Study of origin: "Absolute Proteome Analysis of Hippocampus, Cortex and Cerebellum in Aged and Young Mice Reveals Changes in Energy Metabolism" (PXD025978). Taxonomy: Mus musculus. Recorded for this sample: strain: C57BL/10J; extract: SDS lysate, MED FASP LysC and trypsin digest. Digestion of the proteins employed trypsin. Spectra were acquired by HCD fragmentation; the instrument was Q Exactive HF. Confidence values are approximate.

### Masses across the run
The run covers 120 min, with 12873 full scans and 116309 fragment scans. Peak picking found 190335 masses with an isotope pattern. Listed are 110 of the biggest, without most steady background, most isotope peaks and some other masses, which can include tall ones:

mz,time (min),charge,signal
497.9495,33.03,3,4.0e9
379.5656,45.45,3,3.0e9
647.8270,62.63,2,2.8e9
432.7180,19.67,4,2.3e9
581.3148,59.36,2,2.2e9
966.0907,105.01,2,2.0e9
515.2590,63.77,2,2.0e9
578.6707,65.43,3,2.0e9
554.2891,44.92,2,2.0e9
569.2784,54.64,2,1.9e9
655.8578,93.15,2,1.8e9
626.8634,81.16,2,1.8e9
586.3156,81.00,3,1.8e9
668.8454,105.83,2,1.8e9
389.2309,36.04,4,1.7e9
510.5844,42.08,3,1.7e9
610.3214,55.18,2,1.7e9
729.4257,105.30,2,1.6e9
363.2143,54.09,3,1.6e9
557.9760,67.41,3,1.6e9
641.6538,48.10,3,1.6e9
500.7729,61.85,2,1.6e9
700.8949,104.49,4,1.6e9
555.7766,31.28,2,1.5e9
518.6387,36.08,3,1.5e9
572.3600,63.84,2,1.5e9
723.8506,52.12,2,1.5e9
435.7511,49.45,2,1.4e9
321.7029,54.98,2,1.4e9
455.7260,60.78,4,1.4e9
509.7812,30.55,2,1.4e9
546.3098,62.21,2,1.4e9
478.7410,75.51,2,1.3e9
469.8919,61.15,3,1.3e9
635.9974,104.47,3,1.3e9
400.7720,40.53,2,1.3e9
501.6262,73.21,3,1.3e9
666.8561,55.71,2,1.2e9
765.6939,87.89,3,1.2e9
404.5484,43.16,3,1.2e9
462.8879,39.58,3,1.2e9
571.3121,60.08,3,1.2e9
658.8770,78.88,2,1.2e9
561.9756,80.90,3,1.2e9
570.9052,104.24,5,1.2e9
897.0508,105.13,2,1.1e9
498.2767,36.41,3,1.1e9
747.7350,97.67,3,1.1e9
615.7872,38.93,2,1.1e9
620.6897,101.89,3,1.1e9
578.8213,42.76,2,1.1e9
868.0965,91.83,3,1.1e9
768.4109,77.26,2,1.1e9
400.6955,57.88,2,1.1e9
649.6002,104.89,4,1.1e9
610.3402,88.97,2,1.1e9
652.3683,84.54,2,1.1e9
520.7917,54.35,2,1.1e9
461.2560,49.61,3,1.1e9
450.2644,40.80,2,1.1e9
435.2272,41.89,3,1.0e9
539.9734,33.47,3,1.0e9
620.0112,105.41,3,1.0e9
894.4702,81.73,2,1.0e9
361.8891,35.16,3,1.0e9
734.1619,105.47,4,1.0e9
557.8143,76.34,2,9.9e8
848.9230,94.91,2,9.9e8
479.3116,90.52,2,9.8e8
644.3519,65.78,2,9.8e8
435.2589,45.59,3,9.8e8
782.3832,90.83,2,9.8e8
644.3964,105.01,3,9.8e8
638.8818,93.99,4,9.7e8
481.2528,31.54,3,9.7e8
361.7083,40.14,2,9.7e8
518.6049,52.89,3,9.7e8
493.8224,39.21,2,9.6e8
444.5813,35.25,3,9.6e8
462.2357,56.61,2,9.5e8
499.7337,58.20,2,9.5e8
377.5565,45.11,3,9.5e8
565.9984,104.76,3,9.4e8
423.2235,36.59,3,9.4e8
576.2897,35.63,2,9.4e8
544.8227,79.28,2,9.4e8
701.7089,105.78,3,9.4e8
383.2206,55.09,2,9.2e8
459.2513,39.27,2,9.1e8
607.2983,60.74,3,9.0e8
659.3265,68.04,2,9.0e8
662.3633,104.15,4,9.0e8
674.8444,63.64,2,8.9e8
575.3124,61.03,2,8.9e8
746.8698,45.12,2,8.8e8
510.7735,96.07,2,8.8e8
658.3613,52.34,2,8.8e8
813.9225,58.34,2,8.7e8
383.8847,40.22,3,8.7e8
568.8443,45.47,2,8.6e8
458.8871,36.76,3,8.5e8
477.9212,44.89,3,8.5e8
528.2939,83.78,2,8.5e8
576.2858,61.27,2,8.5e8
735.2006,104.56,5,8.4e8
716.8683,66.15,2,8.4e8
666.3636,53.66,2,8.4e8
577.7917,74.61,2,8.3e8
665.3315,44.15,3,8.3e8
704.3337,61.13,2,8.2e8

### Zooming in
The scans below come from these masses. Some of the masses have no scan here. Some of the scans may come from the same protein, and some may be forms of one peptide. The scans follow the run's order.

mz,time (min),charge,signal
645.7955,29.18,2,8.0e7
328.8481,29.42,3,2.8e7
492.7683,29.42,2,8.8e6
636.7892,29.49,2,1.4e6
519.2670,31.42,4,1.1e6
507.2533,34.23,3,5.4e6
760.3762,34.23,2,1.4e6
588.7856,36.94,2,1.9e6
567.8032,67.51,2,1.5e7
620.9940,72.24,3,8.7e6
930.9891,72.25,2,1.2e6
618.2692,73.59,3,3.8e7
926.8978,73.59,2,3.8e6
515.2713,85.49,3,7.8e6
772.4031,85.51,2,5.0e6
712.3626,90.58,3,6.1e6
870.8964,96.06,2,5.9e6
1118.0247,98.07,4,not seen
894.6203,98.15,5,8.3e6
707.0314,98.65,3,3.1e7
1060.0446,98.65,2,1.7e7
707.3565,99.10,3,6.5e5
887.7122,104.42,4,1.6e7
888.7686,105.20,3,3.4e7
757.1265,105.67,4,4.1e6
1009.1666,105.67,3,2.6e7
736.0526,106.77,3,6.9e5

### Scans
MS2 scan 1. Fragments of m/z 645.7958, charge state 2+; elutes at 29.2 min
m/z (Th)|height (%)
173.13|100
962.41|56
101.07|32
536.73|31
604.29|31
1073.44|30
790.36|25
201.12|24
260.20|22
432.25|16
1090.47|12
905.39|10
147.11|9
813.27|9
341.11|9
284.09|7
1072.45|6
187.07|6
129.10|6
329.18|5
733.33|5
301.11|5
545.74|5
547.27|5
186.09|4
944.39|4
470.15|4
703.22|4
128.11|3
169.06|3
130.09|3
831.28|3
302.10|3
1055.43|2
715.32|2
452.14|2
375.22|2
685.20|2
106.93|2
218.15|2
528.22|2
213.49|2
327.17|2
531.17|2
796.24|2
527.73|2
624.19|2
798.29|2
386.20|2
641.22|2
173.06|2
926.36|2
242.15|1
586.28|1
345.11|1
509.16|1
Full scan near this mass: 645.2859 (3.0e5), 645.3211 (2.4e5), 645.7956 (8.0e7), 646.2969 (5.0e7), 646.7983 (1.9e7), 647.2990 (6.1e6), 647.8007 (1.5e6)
Peak assignments: 147.11 [y(1)]; 260.20 [y(2)]; 375.22 [y(3)]; 432.25 [y(4)]; 547.27 [y(5)]; 604.29 [y(6)]; 733.33 [y(7)]; 790.36 [y(8)]; 905.39 [y(9)]; 962.41 [y(10)]; 1090.47 [y(11)]; 545.74 [y(11)²⁺]; 201.12 [b(2)]; 329.18 [b(3)]; 386.20 [b(4)]; 129.10 [y(1)-H2O]; 130.09 [y(1)-NH3]; 586.28 [y(6)-H2O]; 715.32 [y(7)-H2O]; 944.39 [y(10)-H2O]; 1072.45 [y(11)-H2O]; 1073.44 [y(11)-NH3]; 536.73 [y(11)-H2O²⁺]; 173.13 [a(2)]; 169.06 [GE-H2O internal]; 173.06 [GD internal]; 186.09 [QG internal]; 187.07 [GE internal]; 242.15 [IQ internal]; 284.09 [DGE-H2O internal]; 301.11 [QGD internal]; 302.10 [DGE internal]; 345.11 [GDGD internal]; 101.07 [imm. Q]
Putative peptide: SIQGDGEGDGDLK
How sure: 99%
Source protein: Beta-soluble NSF attachment protein (Napb, P28663)

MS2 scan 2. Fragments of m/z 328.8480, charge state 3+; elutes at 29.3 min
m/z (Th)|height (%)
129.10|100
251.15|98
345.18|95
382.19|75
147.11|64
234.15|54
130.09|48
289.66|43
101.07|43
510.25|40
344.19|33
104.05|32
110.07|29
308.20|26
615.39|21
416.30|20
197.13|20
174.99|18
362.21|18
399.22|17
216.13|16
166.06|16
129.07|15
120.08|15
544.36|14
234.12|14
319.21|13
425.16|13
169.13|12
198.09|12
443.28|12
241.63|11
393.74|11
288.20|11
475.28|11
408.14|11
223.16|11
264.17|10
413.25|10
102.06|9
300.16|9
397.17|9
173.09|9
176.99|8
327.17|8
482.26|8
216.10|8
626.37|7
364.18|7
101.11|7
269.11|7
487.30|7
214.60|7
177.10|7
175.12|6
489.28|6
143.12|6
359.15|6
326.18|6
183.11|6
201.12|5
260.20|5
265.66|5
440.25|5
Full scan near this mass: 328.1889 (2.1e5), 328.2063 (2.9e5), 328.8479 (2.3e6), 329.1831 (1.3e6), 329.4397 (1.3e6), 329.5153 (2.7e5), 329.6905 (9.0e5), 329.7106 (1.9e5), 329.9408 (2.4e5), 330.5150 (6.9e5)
Peak assignments: 147.11 [y(1)]; 234.15 [y(2)]; 362.21 [y(3)]; 475.28 [y(4)]; 251.15 [b(2)]; 382.19 [b(3)]; 510.25 [b(4)]; 129.10 [y(1)-H2O]; 130.09 [y(1)-NH3]; 216.13 [y(2)-H2O]; 344.19 [y(3)-H2O]; 345.18 [y(3)-NH3]; 173.09 [y(3)-NH3²⁺]; 364.18 [b(3)-H2O]; 223.16 [a(2)]; 482.26 [a(4)]; 198.09 [QS-H2O internal]; 216.10 [QS internal]; 269.11 [HM internal]; 397.17 [HMQ internal]; 101.07 [imm. Q]; 101.11 [imm. K]; 104.05 [imm. M]; 110.07 [imm. H]
Putative peptide: LHMQLQSK
How sure: 99%
Source protein: Beta-soluble NSF attachment protein (Napb, P28663)

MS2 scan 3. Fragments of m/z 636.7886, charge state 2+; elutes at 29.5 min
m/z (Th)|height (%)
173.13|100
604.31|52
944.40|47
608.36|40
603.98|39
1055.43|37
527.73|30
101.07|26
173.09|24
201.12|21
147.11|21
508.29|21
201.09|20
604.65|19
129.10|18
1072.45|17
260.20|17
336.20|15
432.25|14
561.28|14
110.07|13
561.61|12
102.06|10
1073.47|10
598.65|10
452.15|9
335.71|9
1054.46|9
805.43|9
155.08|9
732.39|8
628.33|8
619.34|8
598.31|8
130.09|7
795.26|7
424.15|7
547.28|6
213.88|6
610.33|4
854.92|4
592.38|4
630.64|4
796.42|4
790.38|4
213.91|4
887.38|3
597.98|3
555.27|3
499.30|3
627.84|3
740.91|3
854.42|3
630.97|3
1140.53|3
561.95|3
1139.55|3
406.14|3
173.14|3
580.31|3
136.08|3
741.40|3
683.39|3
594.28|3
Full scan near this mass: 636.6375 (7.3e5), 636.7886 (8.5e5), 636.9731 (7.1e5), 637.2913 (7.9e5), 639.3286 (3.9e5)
Compared with scan 1, the neutral mass is about 18.01 Da lighter. Recurring here: scan 1's b(2), y(1), y(2), y(4), y(5) and y(6). Shifted by that mass: scan 1's y(9) to 887.38, y(10) to 944.40, y(11) to 1072.45.
Peak assignments: 147.11 [y(1)]; 260.20 [y(2)]; 432.25 [y(4)]; 547.28 [y(5)]; 604.31 [y(6)]; 887.38 [y(9)]; 944.40 [y(10)]; 1072.45 [y(11)]; 201.12 [b(2)]; 129.10 [y(1)-H2O]; 130.09 [y(1)-NH3]; 1054.46 [y(11)-H2O]; 1055.43 [y(11)-NH3]; 527.73 [y(11)-H2O²⁺]; 173.13 [a(2)]; 101.07 [imm. Q]; 102.06 [imm. E]
Putative peptide: SIQGD[Dehydrated]GEGDGDLK
How sure: 65%
Other candidates: SIQGDGE[Dehydrated]GDGDLK [20%]
These differ only in where the modification sits.
Source protein: Beta-soluble NSF attachment protein (Napb, P28663)

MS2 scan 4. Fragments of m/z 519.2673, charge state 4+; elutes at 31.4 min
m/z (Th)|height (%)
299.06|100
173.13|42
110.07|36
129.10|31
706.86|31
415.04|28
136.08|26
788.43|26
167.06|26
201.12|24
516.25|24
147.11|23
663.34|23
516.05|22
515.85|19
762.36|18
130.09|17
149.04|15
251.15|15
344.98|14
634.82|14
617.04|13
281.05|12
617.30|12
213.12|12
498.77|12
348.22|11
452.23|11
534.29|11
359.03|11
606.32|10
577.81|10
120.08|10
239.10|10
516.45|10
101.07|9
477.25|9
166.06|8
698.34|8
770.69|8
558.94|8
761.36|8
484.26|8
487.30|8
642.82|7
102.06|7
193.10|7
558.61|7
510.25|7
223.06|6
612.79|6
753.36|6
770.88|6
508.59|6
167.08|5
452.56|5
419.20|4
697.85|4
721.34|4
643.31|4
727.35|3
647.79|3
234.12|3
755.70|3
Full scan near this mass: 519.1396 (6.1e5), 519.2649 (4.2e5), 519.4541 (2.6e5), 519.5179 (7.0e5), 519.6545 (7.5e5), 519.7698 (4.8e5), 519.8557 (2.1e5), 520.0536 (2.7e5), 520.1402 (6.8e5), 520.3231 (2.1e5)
Peak assignments: 147.11 [y(1)]; 348.22 [y(5)²⁺]; 498.77 [y(8)²⁺]; 577.81 [y(10)²⁺]; 606.32 [y(11)²⁺]; 634.82 [y(12)²⁺]; 663.34 [y(13)²⁺]; 706.86 [y(14)²⁺]; 770.88 [y(15)²⁺]; 201.12 [b(2)]; 534.29 [b(5)]; 129.10 [y(1)-H2O]; 130.09 [y(1)-NH3]; 697.85 [y(14)-H2O²⁺]; 698.34 [y(14)-NH3²⁺]; 762.36 [y(15)-NH3²⁺]; 173.13 [a(2)]; 101.07 [imm. Q]; 102.06 [imm. E]; 110.07 [imm. H]; 136.08 [imm. Y]
Putative peptide: SLLGYQSGGGSAGEDHVRRK
How sure: 99%
Source protein: Cytochrome P450 20A1 (Cyp20a1, Q8BKE6)

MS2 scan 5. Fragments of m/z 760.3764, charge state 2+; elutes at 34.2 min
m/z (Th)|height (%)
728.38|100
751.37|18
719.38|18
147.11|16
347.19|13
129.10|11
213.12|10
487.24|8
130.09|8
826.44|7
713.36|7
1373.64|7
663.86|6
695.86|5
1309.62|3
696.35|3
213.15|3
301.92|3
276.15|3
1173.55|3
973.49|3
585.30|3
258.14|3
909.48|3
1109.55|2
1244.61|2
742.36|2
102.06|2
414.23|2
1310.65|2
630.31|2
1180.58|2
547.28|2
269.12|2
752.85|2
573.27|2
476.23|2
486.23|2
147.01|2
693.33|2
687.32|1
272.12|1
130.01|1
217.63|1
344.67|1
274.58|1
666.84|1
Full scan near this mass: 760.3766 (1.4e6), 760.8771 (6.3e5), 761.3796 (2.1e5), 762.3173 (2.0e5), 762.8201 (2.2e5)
Peak assignments: 147.11 [y(1)]; 276.15 [y(2)]; 347.19 [y(3)]; 476.23 [y(4)]; 547.28 [y(5)]; 695.86 [y(12)²⁺]; 486.23 [b(4)]; 585.30 [b(5)]; 713.36 [b(6)]; 826.44 [b(7)]; 487.24 [b(8)²⁺]; 1173.55 [b(10)]; 1373.64 [b(12)]; 687.32 [b(12)²⁺]; 129.10 [y(1)-H2O]; 130.09 [y(1)-NH3]; 258.14 [y(2)-H2O]; 630.31 [y(6)-CH4SO]; 663.86 [y(12)-CH4SO²⁺]; 269.12 [b(2)-NH3]; 909.48 [b(8)-CH4SO]; 1109.55 [b(10)-CH4SO]; 102.06 [a(1)]; 728.38 [precursor-CH4SO²⁺]; 751.37 [precursor-H2O²⁺]
Putative peptide: EREAVQLM[Oxidation]AEAEK
How sure: 99%
Source protein: Beta-soluble NSF attachment protein (Napb, P28663)

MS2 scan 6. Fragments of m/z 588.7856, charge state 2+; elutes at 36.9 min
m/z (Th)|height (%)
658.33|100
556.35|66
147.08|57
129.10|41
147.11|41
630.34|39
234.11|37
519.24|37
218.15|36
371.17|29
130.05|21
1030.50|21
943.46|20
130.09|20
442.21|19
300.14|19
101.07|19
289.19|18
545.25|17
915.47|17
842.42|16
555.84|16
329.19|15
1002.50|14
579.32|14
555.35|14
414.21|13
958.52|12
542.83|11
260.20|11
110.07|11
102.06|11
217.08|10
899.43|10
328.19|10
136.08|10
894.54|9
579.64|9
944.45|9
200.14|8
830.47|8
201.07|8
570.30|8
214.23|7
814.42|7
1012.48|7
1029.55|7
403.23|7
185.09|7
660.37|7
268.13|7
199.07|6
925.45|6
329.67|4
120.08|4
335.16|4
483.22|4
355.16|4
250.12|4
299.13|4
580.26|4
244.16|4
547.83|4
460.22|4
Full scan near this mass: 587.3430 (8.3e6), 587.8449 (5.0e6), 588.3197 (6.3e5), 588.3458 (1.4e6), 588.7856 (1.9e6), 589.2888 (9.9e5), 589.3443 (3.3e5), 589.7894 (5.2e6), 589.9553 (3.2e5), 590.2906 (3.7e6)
Peak assignments: 147.08 [y(1)]; 234.11 [y(2)]; 335.16 [y(3)]; 519.24 [y(5)]; 414.21 [b(3)]; 545.25 [b(4)]; 658.33 [b(5)]; 329.67 [b(5)²⁺]; 842.42 [b(7)]; 943.46 [b(8)]; 1030.50 [b(9)]; 130.05 [y(1)-NH3]; 217.08 [y(2)-NH3]; 925.45 [b(8)-H2O]; 1012.48 [b(9)-H2O]; 630.34 [a(5)]; 915.47 [a(8)]; 1002.50 [a(9)]; 101.07 [imm. Q]; 102.06 [imm. E]
Putative peptide: REQMLPSTSQ
How sure: 90%
Source protein: Acylglycerol kinase, mitochondrial (Agk, Q9ESW4)

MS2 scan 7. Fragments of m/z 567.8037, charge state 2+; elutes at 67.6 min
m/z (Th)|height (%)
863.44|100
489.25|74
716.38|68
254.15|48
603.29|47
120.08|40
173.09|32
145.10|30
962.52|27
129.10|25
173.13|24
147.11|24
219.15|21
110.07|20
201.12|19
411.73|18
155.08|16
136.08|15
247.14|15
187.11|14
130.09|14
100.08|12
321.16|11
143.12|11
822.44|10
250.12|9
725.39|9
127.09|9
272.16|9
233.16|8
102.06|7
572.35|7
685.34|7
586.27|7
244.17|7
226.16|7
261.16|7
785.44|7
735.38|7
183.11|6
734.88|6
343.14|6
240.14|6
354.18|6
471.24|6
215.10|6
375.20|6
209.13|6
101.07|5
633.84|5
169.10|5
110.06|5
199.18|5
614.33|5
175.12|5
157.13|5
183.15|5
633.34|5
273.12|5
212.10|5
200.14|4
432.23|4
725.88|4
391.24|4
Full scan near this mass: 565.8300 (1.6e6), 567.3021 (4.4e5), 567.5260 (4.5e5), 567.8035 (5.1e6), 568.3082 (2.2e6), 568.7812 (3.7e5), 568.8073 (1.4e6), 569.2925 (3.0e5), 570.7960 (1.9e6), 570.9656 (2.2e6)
Peak assignments: 147.11 [y(1)]; 250.12 [y(2)]; 321.16 [y(3)]; 489.25 [y(5)]; 603.29 [y(6)]; 716.38 [y(7)]; 863.44 [y(8)]; 432.23 [y(8)²⁺]; 962.52 [y(9)]; 173.09 [b(2)]; 272.16 [b(3)]; 129.10 [y(1)-H2O]; 130.09 [y(1)-NH3]; 586.27 [y(6)-NH3]; 155.08 [b(2)-H2O]; 254.15 [b(3)-H2O]; 725.39 [b(7)-H2O]; 145.10 [a(2)]; 244.17 [a(3)]; 169.10 [PA internal]; 173.13 [TV-CO internal]; 183.11 [TV-H2O internal]; 201.12 [TV internal]; 212.10 [NP internal]; 219.15 [VF-CO internal]; 233.16 [FL-CO internal]; 240.14 [PAA internal]; 247.14 [VF internal]; 261.16 [FL internal]; 343.14 [PAAC internal]; 354.18 [NPAA internal]; 375.20 [FLN internal]; 120.08 [imm. F]
Putative peptide: ATVFLNPAACK
How sure: 99%
Source protein: Acylglycerol kinase, mitochondrial (Agk, Q9ESW4)

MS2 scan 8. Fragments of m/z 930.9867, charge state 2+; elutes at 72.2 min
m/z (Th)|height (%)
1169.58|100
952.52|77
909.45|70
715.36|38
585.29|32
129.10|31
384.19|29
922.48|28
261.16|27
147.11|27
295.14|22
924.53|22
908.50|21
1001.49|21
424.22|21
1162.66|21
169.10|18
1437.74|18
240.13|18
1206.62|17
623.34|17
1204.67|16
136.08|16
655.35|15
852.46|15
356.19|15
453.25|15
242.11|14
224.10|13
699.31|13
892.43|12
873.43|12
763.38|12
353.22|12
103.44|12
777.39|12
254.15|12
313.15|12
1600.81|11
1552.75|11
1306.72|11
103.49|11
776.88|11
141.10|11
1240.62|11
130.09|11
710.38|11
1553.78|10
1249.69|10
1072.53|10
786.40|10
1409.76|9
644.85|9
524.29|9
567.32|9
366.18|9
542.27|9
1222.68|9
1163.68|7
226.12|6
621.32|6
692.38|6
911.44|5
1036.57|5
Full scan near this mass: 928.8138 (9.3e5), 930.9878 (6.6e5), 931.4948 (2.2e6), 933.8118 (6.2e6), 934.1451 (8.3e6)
Peak assignments: 147.11 [y(1)]; 261.16 [y(2)]; 424.22 [y(3)]; 699.31 [y(6)]; 909.45 [y(8)]; 1206.62 [y(11)]; 542.27 [b(5)]; 655.35 [b(6)]; 952.52 [b(9)]; 1162.66 [b(11)]; 1249.69 [b(12)]; 1306.72 [b(13)]; 1437.74 [b(14)]; 1600.81 [b(15)]; 129.10 [y(1)-H2O]; 130.09 [y(1)-NH3]; 892.43 [y(8)-NH3]; 644.85 [b(13)-H2O²⁺]; 710.38 [b(14)-H2O²⁺]; 924.53 [a(9)]; 1409.76 [a(14)]; 922.48 [precursor-NH3²⁺]; 136.08 [imm. Y]
Putative peptide: GAQERLPTVPLSGMYNK
How sure: 99%
Source protein: Ubiquitin domain-containing protein UBFD1 (Ubfd1, Q78JW9)

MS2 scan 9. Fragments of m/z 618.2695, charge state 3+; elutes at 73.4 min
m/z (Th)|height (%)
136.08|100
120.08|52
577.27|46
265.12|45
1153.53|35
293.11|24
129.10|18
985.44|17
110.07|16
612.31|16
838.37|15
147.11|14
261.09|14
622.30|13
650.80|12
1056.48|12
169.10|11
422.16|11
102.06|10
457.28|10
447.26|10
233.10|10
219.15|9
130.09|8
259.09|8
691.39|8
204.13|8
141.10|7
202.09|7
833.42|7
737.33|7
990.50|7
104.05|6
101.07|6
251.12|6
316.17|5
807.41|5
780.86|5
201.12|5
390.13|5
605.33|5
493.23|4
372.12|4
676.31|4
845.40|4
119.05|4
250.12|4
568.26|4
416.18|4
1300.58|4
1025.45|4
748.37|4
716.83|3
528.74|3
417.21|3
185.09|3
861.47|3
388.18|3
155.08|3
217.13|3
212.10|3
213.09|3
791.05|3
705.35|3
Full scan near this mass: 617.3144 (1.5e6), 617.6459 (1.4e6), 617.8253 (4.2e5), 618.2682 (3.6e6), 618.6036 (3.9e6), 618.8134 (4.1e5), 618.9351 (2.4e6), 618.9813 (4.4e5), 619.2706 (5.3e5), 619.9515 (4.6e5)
Peak assignments: 147.11 [y(1)]; 250.12 [y(2)]; 622.30 [y(5)]; 737.33 [y(6)]; 838.37 [y(7)]; 985.44 [y(8)]; 493.23 [y(8)²⁺]; 1056.48 [y(9)]; 528.74 [y(9)²⁺]; 1153.53 [y(10)]; 577.27 [y(10)²⁺]; 650.80 [y(11)²⁺]; 293.11 [b(2)]; 422.16 [b(3)]; 129.10 [y(1)-H2O]; 130.09 [y(1)-NH3]; 233.10 [y(2)-NH3]; 568.26 [y(10)-H2O²⁺]; 265.12 [a(2)]; 141.10 [PA-CO internal]; 169.10 [PA internal]; 259.09 [EE internal]; 261.09 [EM internal]; 316.17 [FPA internal]; 372.12 [EEM-H2O internal]; 390.13 [EEM internal]; 417.21 [PAFT internal]; 102.06 [imm. E]; 104.05 [imm. M]; 120.08 [imm. F]; 136.08 [imm. Y]
Putative peptide: YEEMFPAFTDSRECK
How sure: 99%
Source protein: Beta-soluble NSF attachment protein (Napb, P28663)

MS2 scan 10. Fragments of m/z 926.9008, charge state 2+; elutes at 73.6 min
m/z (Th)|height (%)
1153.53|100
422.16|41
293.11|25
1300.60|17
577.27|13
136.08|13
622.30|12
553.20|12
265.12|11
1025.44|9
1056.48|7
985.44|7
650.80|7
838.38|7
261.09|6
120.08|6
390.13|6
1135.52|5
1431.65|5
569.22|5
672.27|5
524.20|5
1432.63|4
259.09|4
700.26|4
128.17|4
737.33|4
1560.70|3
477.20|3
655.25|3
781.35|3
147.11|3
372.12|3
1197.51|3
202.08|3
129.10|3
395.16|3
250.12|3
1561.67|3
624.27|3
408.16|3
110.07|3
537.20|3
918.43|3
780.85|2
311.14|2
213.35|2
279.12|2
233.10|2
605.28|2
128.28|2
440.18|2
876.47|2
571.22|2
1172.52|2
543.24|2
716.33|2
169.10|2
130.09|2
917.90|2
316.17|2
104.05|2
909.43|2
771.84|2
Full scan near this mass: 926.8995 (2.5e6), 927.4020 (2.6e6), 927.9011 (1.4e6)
The same neutral mass as scan 9, at another charge and at about the same time. The peaks in common include scan 9's y(5), y(6), y(7), y(8), y(9), y(10), y(10)²⁺ and y(11)²⁺.
Peak assignments: 147.11 [y(1)]; 250.12 [y(2)]; 622.30 [y(5)]; 737.33 [y(6)]; 838.38 [y(7)]; 985.44 [y(8)]; 1056.48 [y(9)]; 1153.53 [y(10)]; 577.27 [y(10)²⁺]; 1300.60 [y(11)]; 650.80 [y(11)²⁺]; 1431.65 [y(12)]; 716.33 [y(12)²⁺]; 1560.70 [y(13)]; 780.85 [y(13)²⁺]; 293.11 [b(2)]; 422.16 [b(3)]; 553.20 [b(4)]; 700.26 [b(5)]; 129.10 [y(1)-H2O]; 130.09 [y(1)-NH3]; 233.10 [y(2)-NH3]; 605.28 [y(5)-NH3]; 1135.52 [y(10)-H2O]; 771.84 [y(13)-H2O²⁺]; 265.12 [a(2)]; 672.27 [a(5)]; 169.10 [PA internal]; 259.09 [EE internal]; 261.09 [EM internal]; 279.12 [MF internal]; 316.17 [FPA internal]; 372.12 [EEM-H2O internal]; 390.13 [EEM internal]; 408.16 [EMF internal]; 537.20 [EEMF internal]; 104.05 [imm. M]; 120.08 [imm. F]; 136.08 [imm. Y]; 781.35 [y(13)²⁺ isotope]
Putative peptide: YEEMFPAFTDSRECK
How sure: 99%
Source protein: Beta-soluble NSF attachment protein (Napb, P28663)

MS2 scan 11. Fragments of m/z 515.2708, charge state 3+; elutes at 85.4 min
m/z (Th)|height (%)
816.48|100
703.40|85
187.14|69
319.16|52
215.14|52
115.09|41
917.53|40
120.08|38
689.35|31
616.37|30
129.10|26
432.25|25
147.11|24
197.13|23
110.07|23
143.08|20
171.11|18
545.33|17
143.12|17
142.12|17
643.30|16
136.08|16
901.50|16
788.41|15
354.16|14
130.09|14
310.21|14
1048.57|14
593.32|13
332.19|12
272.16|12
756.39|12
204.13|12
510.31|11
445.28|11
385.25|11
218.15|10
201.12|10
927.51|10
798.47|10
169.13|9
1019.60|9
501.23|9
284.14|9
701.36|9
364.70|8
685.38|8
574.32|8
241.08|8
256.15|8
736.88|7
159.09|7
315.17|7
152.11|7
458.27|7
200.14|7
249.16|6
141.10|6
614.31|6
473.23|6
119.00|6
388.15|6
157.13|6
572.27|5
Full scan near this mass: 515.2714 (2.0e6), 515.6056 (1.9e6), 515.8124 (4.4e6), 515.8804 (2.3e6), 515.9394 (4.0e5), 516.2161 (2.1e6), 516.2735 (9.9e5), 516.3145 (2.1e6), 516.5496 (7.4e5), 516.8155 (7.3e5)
Peak assignments: 147.11 [y(1)]; 218.15 [y(2)]; 332.19 [y(3)]; 445.28 [y(4)]; 574.32 [y(5)]; 689.35 [y(6)]; 788.41 [y(7)]; 901.50 [y(8)]; 1048.57 [y(9)]; 593.32 [y(10)²⁺]; 701.36 [y(12)²⁺]; 736.88 [y(13)²⁺]; 143.08 [b(2)]; 643.30 [b(6)]; 756.39 [b(7)]; 129.10 [y(1)-H2O]; 130.09 [y(1)-NH3]; 200.14 [y(2)-H2O]; 201.12 [y(2)-NH3]; 315.17 [y(3)-NH3]; 115.09 [a(2)]; 354.16 [LCH internal]; 388.15 [CHF internal]; 501.23 [LCHF internal]; 110.07 [imm. H]; 120.08 [imm. F]
Putative peptide: AALCHFIVDELNAK
How sure: 99%
Source protein: Beta-soluble NSF attachment protein (Napb, P28663)
Further peaks fit a co-eluting peptide: LTLSALLDGK/2 at m/z 515.81, with 204.13 [y(2)]; 215.14 [b(2)]; 319.16 [y(3)]; 432.25 [y(4)]; 545.33 [y(5)]; 616.37 [y(6)]; 703.40 [y(7)]; 816.48 [y(8)]; 917.53 [y(9)]

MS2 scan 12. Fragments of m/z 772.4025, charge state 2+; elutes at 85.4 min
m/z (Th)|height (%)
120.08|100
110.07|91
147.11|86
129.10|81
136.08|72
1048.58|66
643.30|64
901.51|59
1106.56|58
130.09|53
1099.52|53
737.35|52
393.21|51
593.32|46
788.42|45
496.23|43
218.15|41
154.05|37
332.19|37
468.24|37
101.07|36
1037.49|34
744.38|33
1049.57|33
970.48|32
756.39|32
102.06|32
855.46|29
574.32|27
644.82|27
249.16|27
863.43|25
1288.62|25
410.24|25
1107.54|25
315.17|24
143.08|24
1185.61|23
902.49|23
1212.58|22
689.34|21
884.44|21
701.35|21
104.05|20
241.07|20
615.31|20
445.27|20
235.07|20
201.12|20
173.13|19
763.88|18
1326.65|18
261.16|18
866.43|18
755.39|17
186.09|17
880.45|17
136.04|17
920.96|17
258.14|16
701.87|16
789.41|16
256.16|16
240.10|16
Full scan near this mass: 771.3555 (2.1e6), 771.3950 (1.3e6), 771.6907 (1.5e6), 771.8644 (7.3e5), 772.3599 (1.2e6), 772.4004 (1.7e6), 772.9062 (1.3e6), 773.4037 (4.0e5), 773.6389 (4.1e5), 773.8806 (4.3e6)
Same neutral mass as scan 11, at another charge and at about the same time. The peaks in common include that scan's y(3), y(4), y(5), y(6), y(7), y(8), y(9) and y(10)²⁺.
Peak assignments: 147.11 [y(1)]; 218.15 [y(2)]; 332.19 [y(3)]; 445.27 [y(4)]; 574.32 [y(5)]; 689.34 [y(6)]; 788.42 [y(7)]; 901.51 [y(8)]; 1048.58 [y(9)]; 1185.61 [y(10)]; 593.32 [y(10)²⁺]; 1288.62 [y(11)]; 644.82 [y(11)²⁺]; 143.08 [b(2)]; 256.16 [b(3)]; 496.23 [b(5)]; 643.30 [b(6)]; 756.39 [b(7)]; 855.46 [b(8)]; 970.48 [b(9)]; 1099.52 [b(10)]; 1326.65 [b(12)]; 129.10 [y(1)-H2O]; 130.09 [y(1)-NH3]; 201.12 [y(2)-NH3]; 315.17 [y(3)-NH3]; 615.31 [a(6)]; 763.88 [precursor-NH3²⁺]; 186.09 [NA internal]; 241.07 [CH internal]; 102.06 [imm. E]; 110.07 [imm. H]; 120.08 [imm. F]
Putative peptide: AALCHFIVDELNAK
How sure: 99%
Source protein: Beta-soluble NSF attachment protein (Napb, P28663)

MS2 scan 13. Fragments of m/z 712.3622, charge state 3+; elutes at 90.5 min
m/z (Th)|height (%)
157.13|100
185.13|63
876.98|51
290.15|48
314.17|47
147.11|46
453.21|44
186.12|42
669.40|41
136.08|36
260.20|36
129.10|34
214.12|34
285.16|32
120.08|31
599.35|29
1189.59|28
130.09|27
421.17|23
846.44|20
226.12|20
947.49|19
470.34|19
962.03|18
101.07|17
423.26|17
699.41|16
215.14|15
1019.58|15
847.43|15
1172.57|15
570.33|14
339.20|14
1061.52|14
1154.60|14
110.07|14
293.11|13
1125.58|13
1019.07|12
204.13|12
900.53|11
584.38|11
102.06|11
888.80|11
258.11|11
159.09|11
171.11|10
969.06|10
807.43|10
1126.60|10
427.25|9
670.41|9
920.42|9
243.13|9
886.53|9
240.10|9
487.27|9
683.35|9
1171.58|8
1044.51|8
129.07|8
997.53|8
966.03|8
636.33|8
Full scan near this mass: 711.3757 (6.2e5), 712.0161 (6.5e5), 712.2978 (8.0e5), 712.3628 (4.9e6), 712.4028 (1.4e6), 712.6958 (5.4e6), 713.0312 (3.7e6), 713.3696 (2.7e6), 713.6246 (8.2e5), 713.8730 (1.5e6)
Peak assignments: 147.11 [y(1)]; 260.20 [y(2)]; 470.34 [y(4)]; 584.38 [y(5)]; 699.41 [y(6)]; 846.44 [y(7)]; 947.49 [y(8)]; 1061.52 [y(9)]; 1189.59 [y(11)]; 185.13 [b(2)]; 314.17 [b(3)]; 427.25 [b(4)]; 847.43 [b(7)]; 129.10 [y(1)-H2O]; 130.09 [y(1)-NH3]; 997.53 [y(9)-CH4SO]; 1044.51 [y(9)-NH3]; 1172.57 [y(11)-NH3]; 636.33 [y(12)-NH3²⁺]; 1171.58 [b(11)-NH3]; 157.13 [a(2)]; 129.07 [GA internal]; 215.14 [IE-CO internal]; 240.10 [EQ-H2O internal]; 243.13 [IE internal]; 258.11 [EQ internal]; 285.16 [QVG internal]; 293.11 [YE internal]; 421.17 [YEQ internal]; 101.07 [imm. Q]; 102.06 [imm. E]; 136.08 [imm. Y]
Putative peptide: AIEIYEQVGANTM[Oxidation]DNPLLK
How sure: 99%
Source protein: Beta-soluble NSF attachment protein (Napb, P28663)

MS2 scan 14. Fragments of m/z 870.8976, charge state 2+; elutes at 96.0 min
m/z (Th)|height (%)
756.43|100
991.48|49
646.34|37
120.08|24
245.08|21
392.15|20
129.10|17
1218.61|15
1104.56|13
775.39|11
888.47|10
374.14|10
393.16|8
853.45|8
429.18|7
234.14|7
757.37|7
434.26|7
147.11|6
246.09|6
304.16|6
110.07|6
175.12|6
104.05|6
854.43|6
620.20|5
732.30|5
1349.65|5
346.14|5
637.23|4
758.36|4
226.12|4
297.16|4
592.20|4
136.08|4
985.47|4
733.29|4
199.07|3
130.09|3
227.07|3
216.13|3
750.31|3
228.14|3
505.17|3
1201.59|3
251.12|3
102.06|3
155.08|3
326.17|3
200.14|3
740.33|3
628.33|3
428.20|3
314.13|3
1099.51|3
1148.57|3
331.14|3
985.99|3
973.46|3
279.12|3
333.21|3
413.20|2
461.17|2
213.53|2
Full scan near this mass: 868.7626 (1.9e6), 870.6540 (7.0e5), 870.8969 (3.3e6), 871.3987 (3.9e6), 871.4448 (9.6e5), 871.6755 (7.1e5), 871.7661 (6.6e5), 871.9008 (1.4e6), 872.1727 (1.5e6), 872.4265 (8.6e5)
Peak assignments: 147.11 [y(1)]; 234.14 [y(2)]; 333.21 [y(3)]; 434.26 [y(4)]; 646.34 [y(6)]; 775.39 [y(7)]; 888.47 [y(8)]; 991.48 [y(9)]; 1104.56 [y(10)]; 1218.61 [y(11)]; 1349.65 [y(12)]; 245.08 [b(2)]; 392.15 [b(3)]; 637.23 [b(5)]; 750.31 [b(6)]; 129.10 [y(1)-H2O]; 130.09 [y(1)-NH3]; 216.13 [y(2)-H2O]; 628.33 [y(6)-H2O]; 757.37 [y(7)-H2O]; 758.36 [y(7)-NH3]; 1201.59 [y(11)-NH3]; 227.07 [b(2)-H2O]; 374.14 [b(3)-H2O]; 505.17 [b(4)-H2O]; 620.20 [b(5)-NH3]; 732.30 [b(6)-H2O]; 733.29 [b(6)-NH3]; 102.06 [a(1)]; 200.14 [NI-CO internal]; 228.14 [NI internal]; 246.09 [MN internal]; 251.12 [FM-CO internal]; 279.12 [FM internal]; 331.14 [NIC internal]; 413.20 [PDTV internal]; 104.05 [imm. M]; 120.08 [imm. F]
Putative peptide: EDFMNICIEPDTVSK
How sure: 99%
Source protein: Acylglycerol kinase, mitochondrial (Agk, Q9ESW4)

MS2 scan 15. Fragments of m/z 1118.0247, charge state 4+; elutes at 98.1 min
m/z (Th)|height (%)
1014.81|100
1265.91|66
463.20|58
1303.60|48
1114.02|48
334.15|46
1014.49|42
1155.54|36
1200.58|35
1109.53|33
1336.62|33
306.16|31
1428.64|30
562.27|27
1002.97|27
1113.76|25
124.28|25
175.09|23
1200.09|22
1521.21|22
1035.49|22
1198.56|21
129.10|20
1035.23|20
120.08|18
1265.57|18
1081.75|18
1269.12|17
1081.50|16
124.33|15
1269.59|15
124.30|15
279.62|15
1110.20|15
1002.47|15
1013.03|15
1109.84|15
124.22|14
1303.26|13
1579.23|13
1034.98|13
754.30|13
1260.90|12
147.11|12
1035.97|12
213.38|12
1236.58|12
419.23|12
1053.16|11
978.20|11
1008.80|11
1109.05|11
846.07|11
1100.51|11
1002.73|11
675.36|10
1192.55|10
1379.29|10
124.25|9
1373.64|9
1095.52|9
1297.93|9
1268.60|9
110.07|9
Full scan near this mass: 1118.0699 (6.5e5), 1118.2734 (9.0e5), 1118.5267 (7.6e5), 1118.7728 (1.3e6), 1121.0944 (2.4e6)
Peak assignments: 147.11 [y(1)]; 419.23 [y(4)]; 1013.03 [y(17)²⁺]; 1200.09 [y(21)²⁺]; 1268.60 [y(22)²⁺]; 846.07 [y(22)³⁺]; 1521.21 [y(27)²⁺]; 1014.49 [y(27)³⁺]; 1109.53 [y(30)³⁺]; 1236.58 [y(33)³⁺]; 1265.57 [y(34)³⁺]; 1303.26 [y(35)³⁺]; 1002.47 [y(36)⁴⁺]; 1379.29 [y(37)³⁺]; 334.15 [b(2)]; 463.20 [b(3)]; 562.27 [b(4)]; 675.36 [b(5)]; 1428.64 [b(12)]; 1035.97 [b(18)²⁺]; 129.10 [y(1)-H2O]; 306.16 [a(2)]; 1113.76 [precursor-NH3⁴⁺]; 110.07 [imm. H]; 120.08 [imm. F]; 1002.73 [y(36)⁴⁺ isotope]; 1114.02 [precursor-NH3⁴⁺ isotope]; 1265.91 [y(34)³⁺ isotope]; 1303.60 [y(35)³⁺ isotope]
Putative peptide: FWEVISDEHGIDPTGSYHGDSDLQLERINVYYNEATGNK
How sure: 90%
Source protein: Tubulin beta-2B chain (Tubb2b, Q9CWF2)

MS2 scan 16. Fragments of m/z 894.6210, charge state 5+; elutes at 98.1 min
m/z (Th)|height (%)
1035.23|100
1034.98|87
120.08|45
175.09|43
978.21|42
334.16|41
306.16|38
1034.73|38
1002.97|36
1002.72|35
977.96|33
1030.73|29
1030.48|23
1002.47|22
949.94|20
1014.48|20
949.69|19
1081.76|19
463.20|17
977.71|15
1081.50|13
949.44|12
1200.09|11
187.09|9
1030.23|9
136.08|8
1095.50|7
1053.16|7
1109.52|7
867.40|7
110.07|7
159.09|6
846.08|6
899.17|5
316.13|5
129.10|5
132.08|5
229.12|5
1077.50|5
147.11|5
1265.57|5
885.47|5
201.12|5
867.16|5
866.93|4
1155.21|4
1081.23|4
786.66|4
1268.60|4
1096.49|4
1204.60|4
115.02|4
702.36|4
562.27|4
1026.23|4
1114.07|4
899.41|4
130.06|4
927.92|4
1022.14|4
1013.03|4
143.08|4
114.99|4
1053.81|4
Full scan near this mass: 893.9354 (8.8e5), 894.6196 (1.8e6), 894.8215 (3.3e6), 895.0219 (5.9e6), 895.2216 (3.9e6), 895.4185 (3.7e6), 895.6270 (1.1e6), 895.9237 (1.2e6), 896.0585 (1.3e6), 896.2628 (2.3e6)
Same neutral mass as scan 15, at another charge and at about the same time. Shared peaks include scan 15's y(1), y(17)²⁺, y(21)²⁺, y(22)²⁺, y(22)³⁺, y(27)³⁺, y(30)³⁺ and y(34)³⁺.
Peak assignments: 147.11 [y(1)]; 1013.03 [y(17)²⁺]; 1200.09 [y(21)²⁺]; 1268.60 [y(22)²⁺]; 846.08 [y(22)³⁺]; 1014.48 [y(27)³⁺]; 1109.52 [y(30)³⁺]; 1155.21 [y(31)³⁺]; 1265.57 [y(34)³⁺]; 334.16 [b(2)]; 463.20 [b(3)]; 562.27 [b(4)]; 129.10 [y(1)-H2O]; 306.16 [a(2)]; 110.07 [imm. H]; 120.08 [imm. F]; 136.08 [imm. Y]; 159.09 [imm. W]
Putative peptide: FWEVISDEHGIDPTGSYHGDSDLQLERINVYYNEATGNK
How sure: 90%
Source protein: Tubulin beta-2B chain (Tubb2b, Q9CWF2)

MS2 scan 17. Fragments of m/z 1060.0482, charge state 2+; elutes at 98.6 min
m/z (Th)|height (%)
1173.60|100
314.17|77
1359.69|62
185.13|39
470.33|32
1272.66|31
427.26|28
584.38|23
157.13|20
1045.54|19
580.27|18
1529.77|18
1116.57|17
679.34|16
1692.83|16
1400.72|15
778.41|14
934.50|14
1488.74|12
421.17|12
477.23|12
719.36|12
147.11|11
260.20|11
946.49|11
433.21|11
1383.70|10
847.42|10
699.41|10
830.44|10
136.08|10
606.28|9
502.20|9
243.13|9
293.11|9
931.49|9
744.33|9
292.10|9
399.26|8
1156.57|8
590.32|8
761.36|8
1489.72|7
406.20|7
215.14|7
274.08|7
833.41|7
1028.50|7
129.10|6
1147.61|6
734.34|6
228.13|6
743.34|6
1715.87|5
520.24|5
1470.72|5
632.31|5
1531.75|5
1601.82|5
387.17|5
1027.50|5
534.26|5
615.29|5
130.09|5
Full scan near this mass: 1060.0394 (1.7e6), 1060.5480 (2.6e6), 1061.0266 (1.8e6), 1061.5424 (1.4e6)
Compared with scan 13, this peptide measures about 15.98 Da lighter. Recurring here: scan 13's b(3), b(4), b(7), y(1), y(2), y(4), y(5) and y(6). Moved by the same mass: that scan's y(7) to 830.44, y(8) to 931.49, y(9) to 1045.54, y(11) to 1173.60.
Peak assignments: 147.11 [y(1)]; 260.20 [y(2)]; 470.33 [y(4)]; 584.38 [y(5)]; 699.41 [y(6)]; 830.44 [y(7)]; 931.49 [y(8)]; 1045.54 [y(9)]; 1116.57 [y(10)]; 1173.60 [y(11)]; 1272.66 [y(12)]; 1400.72 [y(13)]; 1529.77 [y(14)]; 1692.83 [y(15)]; 185.13 [b(2)]; 314.17 [b(3)]; 427.26 [b(4)]; 590.32 [b(5)]; 719.36 [b(6)]; 847.42 [b(7)]; 946.49 [b(8)]; 129.10 [y(1)-H2O]; 130.09 [y(1)-NH3]; 1028.50 [y(9)-NH3]; 1156.57 [y(11)-NH3]; 1383.70 [y(13)-NH3]; 157.13 [a(2)]; 399.26 [a(4)]; 215.14 [IE-CO internal]; 228.13 [QV internal]; 243.13 [IE internal]; 293.11 [YE internal]; 406.20 [EIY internal]; 421.17 [YEQ internal]; 520.24 [YEQV internal]; 534.26 [IYEQ internal]; 136.08 [imm. Y]
Putative peptide: AIEIYEQVGANTMDNPLLK
How sure: 99%
Source protein: Beta-soluble NSF attachment protein (Napb, P28663)

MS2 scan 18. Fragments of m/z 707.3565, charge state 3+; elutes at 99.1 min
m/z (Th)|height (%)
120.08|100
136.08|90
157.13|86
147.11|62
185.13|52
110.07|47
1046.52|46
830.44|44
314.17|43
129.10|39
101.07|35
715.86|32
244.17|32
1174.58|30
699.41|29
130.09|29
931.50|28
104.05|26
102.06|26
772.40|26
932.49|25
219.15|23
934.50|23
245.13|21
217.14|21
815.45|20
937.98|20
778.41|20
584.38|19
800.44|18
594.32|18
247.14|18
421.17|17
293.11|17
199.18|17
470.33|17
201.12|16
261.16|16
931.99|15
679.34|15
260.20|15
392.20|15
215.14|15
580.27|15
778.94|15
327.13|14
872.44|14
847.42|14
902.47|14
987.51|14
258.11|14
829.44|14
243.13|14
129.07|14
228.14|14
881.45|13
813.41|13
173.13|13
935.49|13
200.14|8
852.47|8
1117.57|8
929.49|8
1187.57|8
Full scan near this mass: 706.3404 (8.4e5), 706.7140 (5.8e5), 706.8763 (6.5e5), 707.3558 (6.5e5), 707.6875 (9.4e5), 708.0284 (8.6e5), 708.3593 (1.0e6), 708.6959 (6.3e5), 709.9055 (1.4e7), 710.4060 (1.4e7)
Relative to scan 17, the neutral mass is about 0.97 Da heavier. Recurring here: scan 17's b(7), y(1), y(2), y(4), y(5), y(6), y(7) and y(8). Shifted by that mass: that scan's y(9) to 1046.52, y(11) to 1174.58.
Peak assignments: 147.11 [y(1)]; 260.20 [y(2)]; 470.33 [y(4)]; 584.38 [y(5)]; 699.41 [y(6)]; 830.44 [y(7)]; 931.50 [y(8)]; 1046.52 [y(9)]; 1117.57 [y(10)]; 1174.58 [y(11)]; 185.13 [b(2)]; 314.17 [b(3)]; 847.42 [b(7)]; 129.10 [y(1)-H2O]; 130.09 [y(1)-NH3]; 813.41 [y(7)-NH3]; 157.13 [a(2)]; 129.07 [GA internal]; 200.14 [QV-CO internal]; 215.14 [IE-CO internal]; 228.14 [QV internal]; 243.13 [IE internal]; 258.11 [EQ internal]; 293.11 [YE internal]; 327.13 [DNP internal]; 421.17 [YEQ internal]; 101.07 [imm. Q]; 102.06 [imm. E]; 104.05 [imm. M]; 136.08 [imm. Y]
Putative peptide: AIEIYEQVGAN[Deamidated]TMDNPLLK
How sure: 98%
Source protein: Beta-soluble NSF attachment protein (Napb, P28663)

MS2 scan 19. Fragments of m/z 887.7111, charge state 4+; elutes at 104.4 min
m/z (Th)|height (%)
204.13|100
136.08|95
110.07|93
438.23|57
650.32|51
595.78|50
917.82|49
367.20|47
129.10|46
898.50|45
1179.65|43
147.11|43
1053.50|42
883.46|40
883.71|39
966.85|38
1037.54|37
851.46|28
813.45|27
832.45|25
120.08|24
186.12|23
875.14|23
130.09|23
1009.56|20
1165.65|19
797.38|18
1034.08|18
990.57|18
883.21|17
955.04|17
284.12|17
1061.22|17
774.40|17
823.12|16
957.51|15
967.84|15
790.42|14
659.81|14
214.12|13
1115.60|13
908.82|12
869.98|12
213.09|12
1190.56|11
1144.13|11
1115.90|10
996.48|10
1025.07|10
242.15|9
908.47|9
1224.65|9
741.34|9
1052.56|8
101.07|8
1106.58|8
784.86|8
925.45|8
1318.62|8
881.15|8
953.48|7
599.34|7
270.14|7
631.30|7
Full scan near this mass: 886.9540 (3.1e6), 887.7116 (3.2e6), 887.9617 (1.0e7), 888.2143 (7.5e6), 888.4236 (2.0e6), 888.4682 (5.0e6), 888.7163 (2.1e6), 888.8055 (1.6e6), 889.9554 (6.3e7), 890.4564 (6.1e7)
Peak assignments: 147.11 [y(1)]; 204.13 [y(2)]; 367.20 [y(3)]; 438.23 [y(4)]; 650.32 [y(6)]; 797.38 [y(7)]; 925.45 [y(8)]; 996.48 [y(9)]; 1053.50 [y(10)]; 1190.56 [y(11)]; 595.78 [y(11)²⁺]; 631.30 [y(12)²⁺]; 1318.62 [y(13)]; 659.81 [y(13)²⁺]; 741.34 [y(14)²⁺]; 784.86 [y(15)²⁺]; 270.14 [b(3)]; 813.45 [b(18)²⁺]; 869.98 [b(19)²⁺]; 898.50 [b(20)²⁺]; 599.34 [b(20)³⁺]; 955.04 [b(21)²⁺]; 990.57 [b(22)²⁺]; 1034.08 [b(23)²⁺]; 1115.60 [b(24)²⁺]; 1144.13 [b(25)²⁺]; 1179.65 [b(26)²⁺]; 832.45 [b(27)³⁺]; 851.46 [b(28)³⁺]; 875.14 [b(29)³⁺]; 917.82 [b(30)³⁺]; 966.85 [b(31)³⁺]; 1037.54 [b(33)³⁺]; 1061.22 [b(34)³⁺]; 129.10 [y(1)-H2O]; 130.09 [y(1)-NH3]; 186.12 [y(2)-H2O]; 1025.07 [b(23)-H2O²⁺]; 242.15 [a(3)]; 883.21 [precursor-H2O⁴⁺]; 883.46 [precursor-NH3⁴⁺]; 213.09 [PD internal]; 214.12 [GVG internal]; 284.12 [PDA internal]; 101.07 [imm. Q]; 110.07 [imm. H]; 120.08 [imm. F]; 136.08 [imm. Y]; 883.71 [precursor-NH3⁴⁺ isotope]
Putative peptide: [Acetyl]-AGVGAAFRRLGALSGAGALGLASYGAHGAQFPDAYGK
How sure: 99%
Source protein: Transmembrane protein 256 (Tmem256, Q5F285)

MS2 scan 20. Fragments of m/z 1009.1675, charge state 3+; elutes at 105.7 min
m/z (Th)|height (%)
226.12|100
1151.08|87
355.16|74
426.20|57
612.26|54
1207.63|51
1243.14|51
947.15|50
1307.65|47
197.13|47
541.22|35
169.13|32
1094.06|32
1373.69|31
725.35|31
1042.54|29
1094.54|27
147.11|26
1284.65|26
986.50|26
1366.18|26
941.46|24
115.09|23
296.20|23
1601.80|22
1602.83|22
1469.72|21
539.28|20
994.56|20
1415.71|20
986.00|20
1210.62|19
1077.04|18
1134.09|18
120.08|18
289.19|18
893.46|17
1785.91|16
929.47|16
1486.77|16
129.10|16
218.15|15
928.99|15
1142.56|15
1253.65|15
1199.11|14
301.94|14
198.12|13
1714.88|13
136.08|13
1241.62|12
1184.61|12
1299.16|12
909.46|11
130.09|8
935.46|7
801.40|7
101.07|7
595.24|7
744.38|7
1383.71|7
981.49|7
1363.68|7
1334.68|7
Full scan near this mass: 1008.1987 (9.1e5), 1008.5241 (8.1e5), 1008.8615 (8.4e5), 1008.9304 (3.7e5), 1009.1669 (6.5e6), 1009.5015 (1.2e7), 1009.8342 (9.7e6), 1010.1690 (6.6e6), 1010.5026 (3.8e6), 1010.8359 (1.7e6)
Peak assignments: 147.11 [y(1)]; 218.15 [y(2)]; 289.19 [y(3)]; 994.56 [y(9)]; 1210.62 [y(11)]; 1373.69 [y(12)]; 1486.77 [y(13)]; 1601.80 [y(14)]; 801.40 [y(14)²⁺]; 1714.88 [y(15)]; 1785.91 [y(16)]; 893.46 [y(16)²⁺]; 928.99 [y(17)²⁺]; 986.00 [y(18)²⁺]; 1042.54 [y(19)²⁺]; 1094.06 [y(20)²⁺]; 1151.08 [y(21)²⁺]; 1207.63 [y(22)²⁺]; 1243.14 [y(23)²⁺]; 1307.65 [y(24)²⁺]; 947.15 [y(26)³⁺]; 541.22 [b(5)]; 612.26 [b(6)]; 725.35 [b(7)]; 129.10 [y(1)-H2O]; 130.09 [y(1)-NH3]; 1469.72 [y(13)-NH3]; 1142.56 [y(21)-NH3²⁺]; 1199.11 [y(22)-NH3²⁺]; 1299.16 [y(24)-NH3²⁺]; 595.24 [b(6)-NH3]; 198.12 [PQ-CO internal]; 226.12 [PQ internal]; 355.16 [PQE internal]; 426.20 [PQEA internal]; 539.28 [PQEAI internal]; 101.07 [imm. Q]; 120.08 [imm. F]; 136.08 [imm. Y]; 986.50 [y(18)²⁺ isotope]
Putative peptide: ADPQEAINCLNAAIDIYTDMGRFTIAAK
How sure: 99%
Source protein: Beta-soluble NSF attachment protein (Napb, P28663)

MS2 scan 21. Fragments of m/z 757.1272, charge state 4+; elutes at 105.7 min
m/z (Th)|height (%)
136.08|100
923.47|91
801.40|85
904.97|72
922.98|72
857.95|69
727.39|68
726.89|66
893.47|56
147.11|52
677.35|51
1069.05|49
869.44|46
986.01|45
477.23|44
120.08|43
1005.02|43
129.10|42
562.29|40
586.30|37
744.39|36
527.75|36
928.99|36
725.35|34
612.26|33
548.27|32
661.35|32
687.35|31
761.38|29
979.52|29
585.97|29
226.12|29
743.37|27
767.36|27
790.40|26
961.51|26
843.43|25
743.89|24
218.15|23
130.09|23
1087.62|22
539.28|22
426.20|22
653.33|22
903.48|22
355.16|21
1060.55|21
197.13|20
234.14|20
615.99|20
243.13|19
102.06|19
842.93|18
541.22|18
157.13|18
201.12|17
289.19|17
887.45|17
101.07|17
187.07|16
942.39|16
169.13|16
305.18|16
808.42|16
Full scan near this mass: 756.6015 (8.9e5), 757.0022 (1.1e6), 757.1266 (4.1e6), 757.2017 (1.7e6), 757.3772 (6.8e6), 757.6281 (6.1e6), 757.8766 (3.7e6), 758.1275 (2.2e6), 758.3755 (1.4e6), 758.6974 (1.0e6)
The same neutral mass as scan 20, at another charge and at about the same time. The peaks in common include that scan's b(7), y(1), y(2), y(3), y(14)²⁺, y(16)²⁺, y(17)²⁺ and y(18)²⁺.
Peak assignments: 147.11 [y(1)]; 218.15 [y(2)]; 289.19 [y(3)]; 687.35 [y(12)²⁺]; 743.89 [y(13)²⁺]; 801.40 [y(14)²⁺]; 857.95 [y(15)²⁺]; 893.47 [y(16)²⁺]; 928.99 [y(17)²⁺]; 986.01 [y(18)²⁺]; 187.07 [b(2)]; 541.22 [b(5)]; 612.26 [b(6)]; 725.35 [b(7)]; 129.10 [y(1)-H2O]; 130.09 [y(1)-NH3]; 201.12 [y(2)-NH3]; 355.16 [PQE internal]; 426.20 [PQEA internal]; 539.28 [PQEAI internal]; 101.07 [imm. Q]; 102.06 [imm. E]; 120.08 [imm. F]; 136.08 [imm. Y]
Putative peptide: ADPQEAINCLNAAIDIYTDMGRFTIAAK
How sure: 99%
Source protein: Beta-soluble NSF attachment protein (Napb, P28663)

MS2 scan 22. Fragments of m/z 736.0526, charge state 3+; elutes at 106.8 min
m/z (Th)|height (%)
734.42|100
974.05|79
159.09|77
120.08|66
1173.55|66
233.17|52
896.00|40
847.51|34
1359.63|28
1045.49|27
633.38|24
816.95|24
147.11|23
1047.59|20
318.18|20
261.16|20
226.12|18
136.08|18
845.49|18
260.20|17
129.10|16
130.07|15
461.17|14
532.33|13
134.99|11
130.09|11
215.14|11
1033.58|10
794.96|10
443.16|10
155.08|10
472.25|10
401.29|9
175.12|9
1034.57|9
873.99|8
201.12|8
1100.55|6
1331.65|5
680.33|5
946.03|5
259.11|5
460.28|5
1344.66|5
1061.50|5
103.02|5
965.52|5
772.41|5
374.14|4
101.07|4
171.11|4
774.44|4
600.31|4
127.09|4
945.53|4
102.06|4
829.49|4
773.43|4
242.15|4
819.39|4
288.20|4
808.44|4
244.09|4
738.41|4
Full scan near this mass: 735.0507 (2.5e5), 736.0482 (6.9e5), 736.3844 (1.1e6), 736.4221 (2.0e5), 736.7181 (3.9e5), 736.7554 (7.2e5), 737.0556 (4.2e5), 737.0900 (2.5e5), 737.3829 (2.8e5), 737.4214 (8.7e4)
Peak assignments: 175.12 [y(1)]; 288.20 [y(2)]; 401.29 [y(3)]; 532.33 [y(4)]; 633.38 [y(5)]; 734.42 [y(6)]; 847.51 [y(7)]; 1033.58 [y(8)]; 773.43 [y(12)²⁺]; 816.95 [y(13)²⁺]; 965.52 [y(16)²⁺]; 374.14 [b(3)]; 461.17 [b(4)]; 1045.49 [b(9)]; 1173.55 [b(10)]; 1359.63 [b(11)]; 680.33 [b(11)²⁺]; 829.49 [y(7)-H2O]; 808.44 [y(13)-NH3²⁺]; 259.11 [b(2)-H2O]; 443.16 [b(4)-H2O]; 102.06 [a(1)]; 201.12 [SI internal]; 215.14 [LT internal]; 244.09 [DQ internal]; 101.07 [imm. Q]; 120.08 [imm. F]; 159.09 [imm. W]
Putative peptide: EFD[Dehydrated]SISRLDQWLTTMLLR
How sure: 60%
Other candidates: EFDS[Dehydrated]ISRLDQWLTTMLLR [25%]
These differ only in where the modification sits.
Source protein: Beta-soluble NSF attachment protein (Napb, P28663)

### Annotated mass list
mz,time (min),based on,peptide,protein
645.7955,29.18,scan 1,SIQGDGEGDGDLK,Napb
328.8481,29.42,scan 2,LHMQLQSK,Napb
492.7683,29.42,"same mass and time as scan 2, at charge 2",LHMQLQSK,Napb
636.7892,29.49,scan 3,SIQGD[Dehydrated]GEGDGDLK (site uncertain),Napb
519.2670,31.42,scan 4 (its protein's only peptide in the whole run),SLLGYQSGGGSAGEDHVRRK,Cyp20a1 (rests on one peptide)
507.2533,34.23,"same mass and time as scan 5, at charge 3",EREAVQLM[Oxidation]AEAEK,Napb
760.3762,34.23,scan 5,EREAVQLM[Oxidation]AEAEK,Napb
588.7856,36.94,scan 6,REQMLPSTSQ,Agk
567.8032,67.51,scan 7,ATVFLNPAACK,Agk
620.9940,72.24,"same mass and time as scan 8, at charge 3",GAQERLPTVPLSGMYNK,Ubfd1
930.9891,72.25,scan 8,GAQERLPTVPLSGMYNK,Ubfd1
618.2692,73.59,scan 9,YEEMFPAFTDSRECK,Napb
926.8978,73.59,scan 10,YEEMFPAFTDSRECK,Napb
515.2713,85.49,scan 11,AALCHFIVDELNAK,Napb
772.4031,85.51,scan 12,AALCHFIVDELNAK,Napb
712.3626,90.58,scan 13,AIEIYEQVGANTM[Oxidation]DNPLLK,Napb
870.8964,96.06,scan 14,EDFMNICIEPDTVSK,Agk
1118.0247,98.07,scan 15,FWEVISDEHGIDPTGSYHGDSDLQLERINVYYNEATGNK,Tubb2b
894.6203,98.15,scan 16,FWEVISDEHGIDPTGSYHGDSDLQLERINVYYNEATGNK,Tubb2b
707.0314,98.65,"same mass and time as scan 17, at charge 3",AIEIYEQVGANTMDNPLLK,Napb
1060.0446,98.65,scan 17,AIEIYEQVGANTMDNPLLK,Napb
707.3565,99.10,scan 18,AIEIYEQVGAN[Deamidated]TMDNPLLK,Napb
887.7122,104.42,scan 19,[Acetyl]-AGVGAAFRRLGALSGAGALGLASYGAHGAQFPDAYGK,Tmem256
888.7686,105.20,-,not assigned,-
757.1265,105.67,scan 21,ADPQEAINCLNAAIDIYTDMGRFTIAAK,Napb
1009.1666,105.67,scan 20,ADPQEAINCLNAAIDIYTDMGRFTIAAK,Napb
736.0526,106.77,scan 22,EFD[Dehydrated]SISRLDQWLTTMLLR (site uncertain),Napb

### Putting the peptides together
- Scans 1, 2, 3, 5, 9, 10, 11, 12, 13, 17, 18, 20, 21 and 22: 8 peptides of Beta-soluble NSF attachment protein (Napb, P28663). These scans cover residues 7-19, 71-78, 95-122, 181-199, 209-222, 228-242, 265-282 and 286-298 of its 298 residues.
- Scans 6, 7 and 14: 3 peptides of Acylglycerol kinase, mitochondrial (Agk, Q9ESW4). These scans cover residues 63-73, 327-341 and 412-421 of its 421 residues.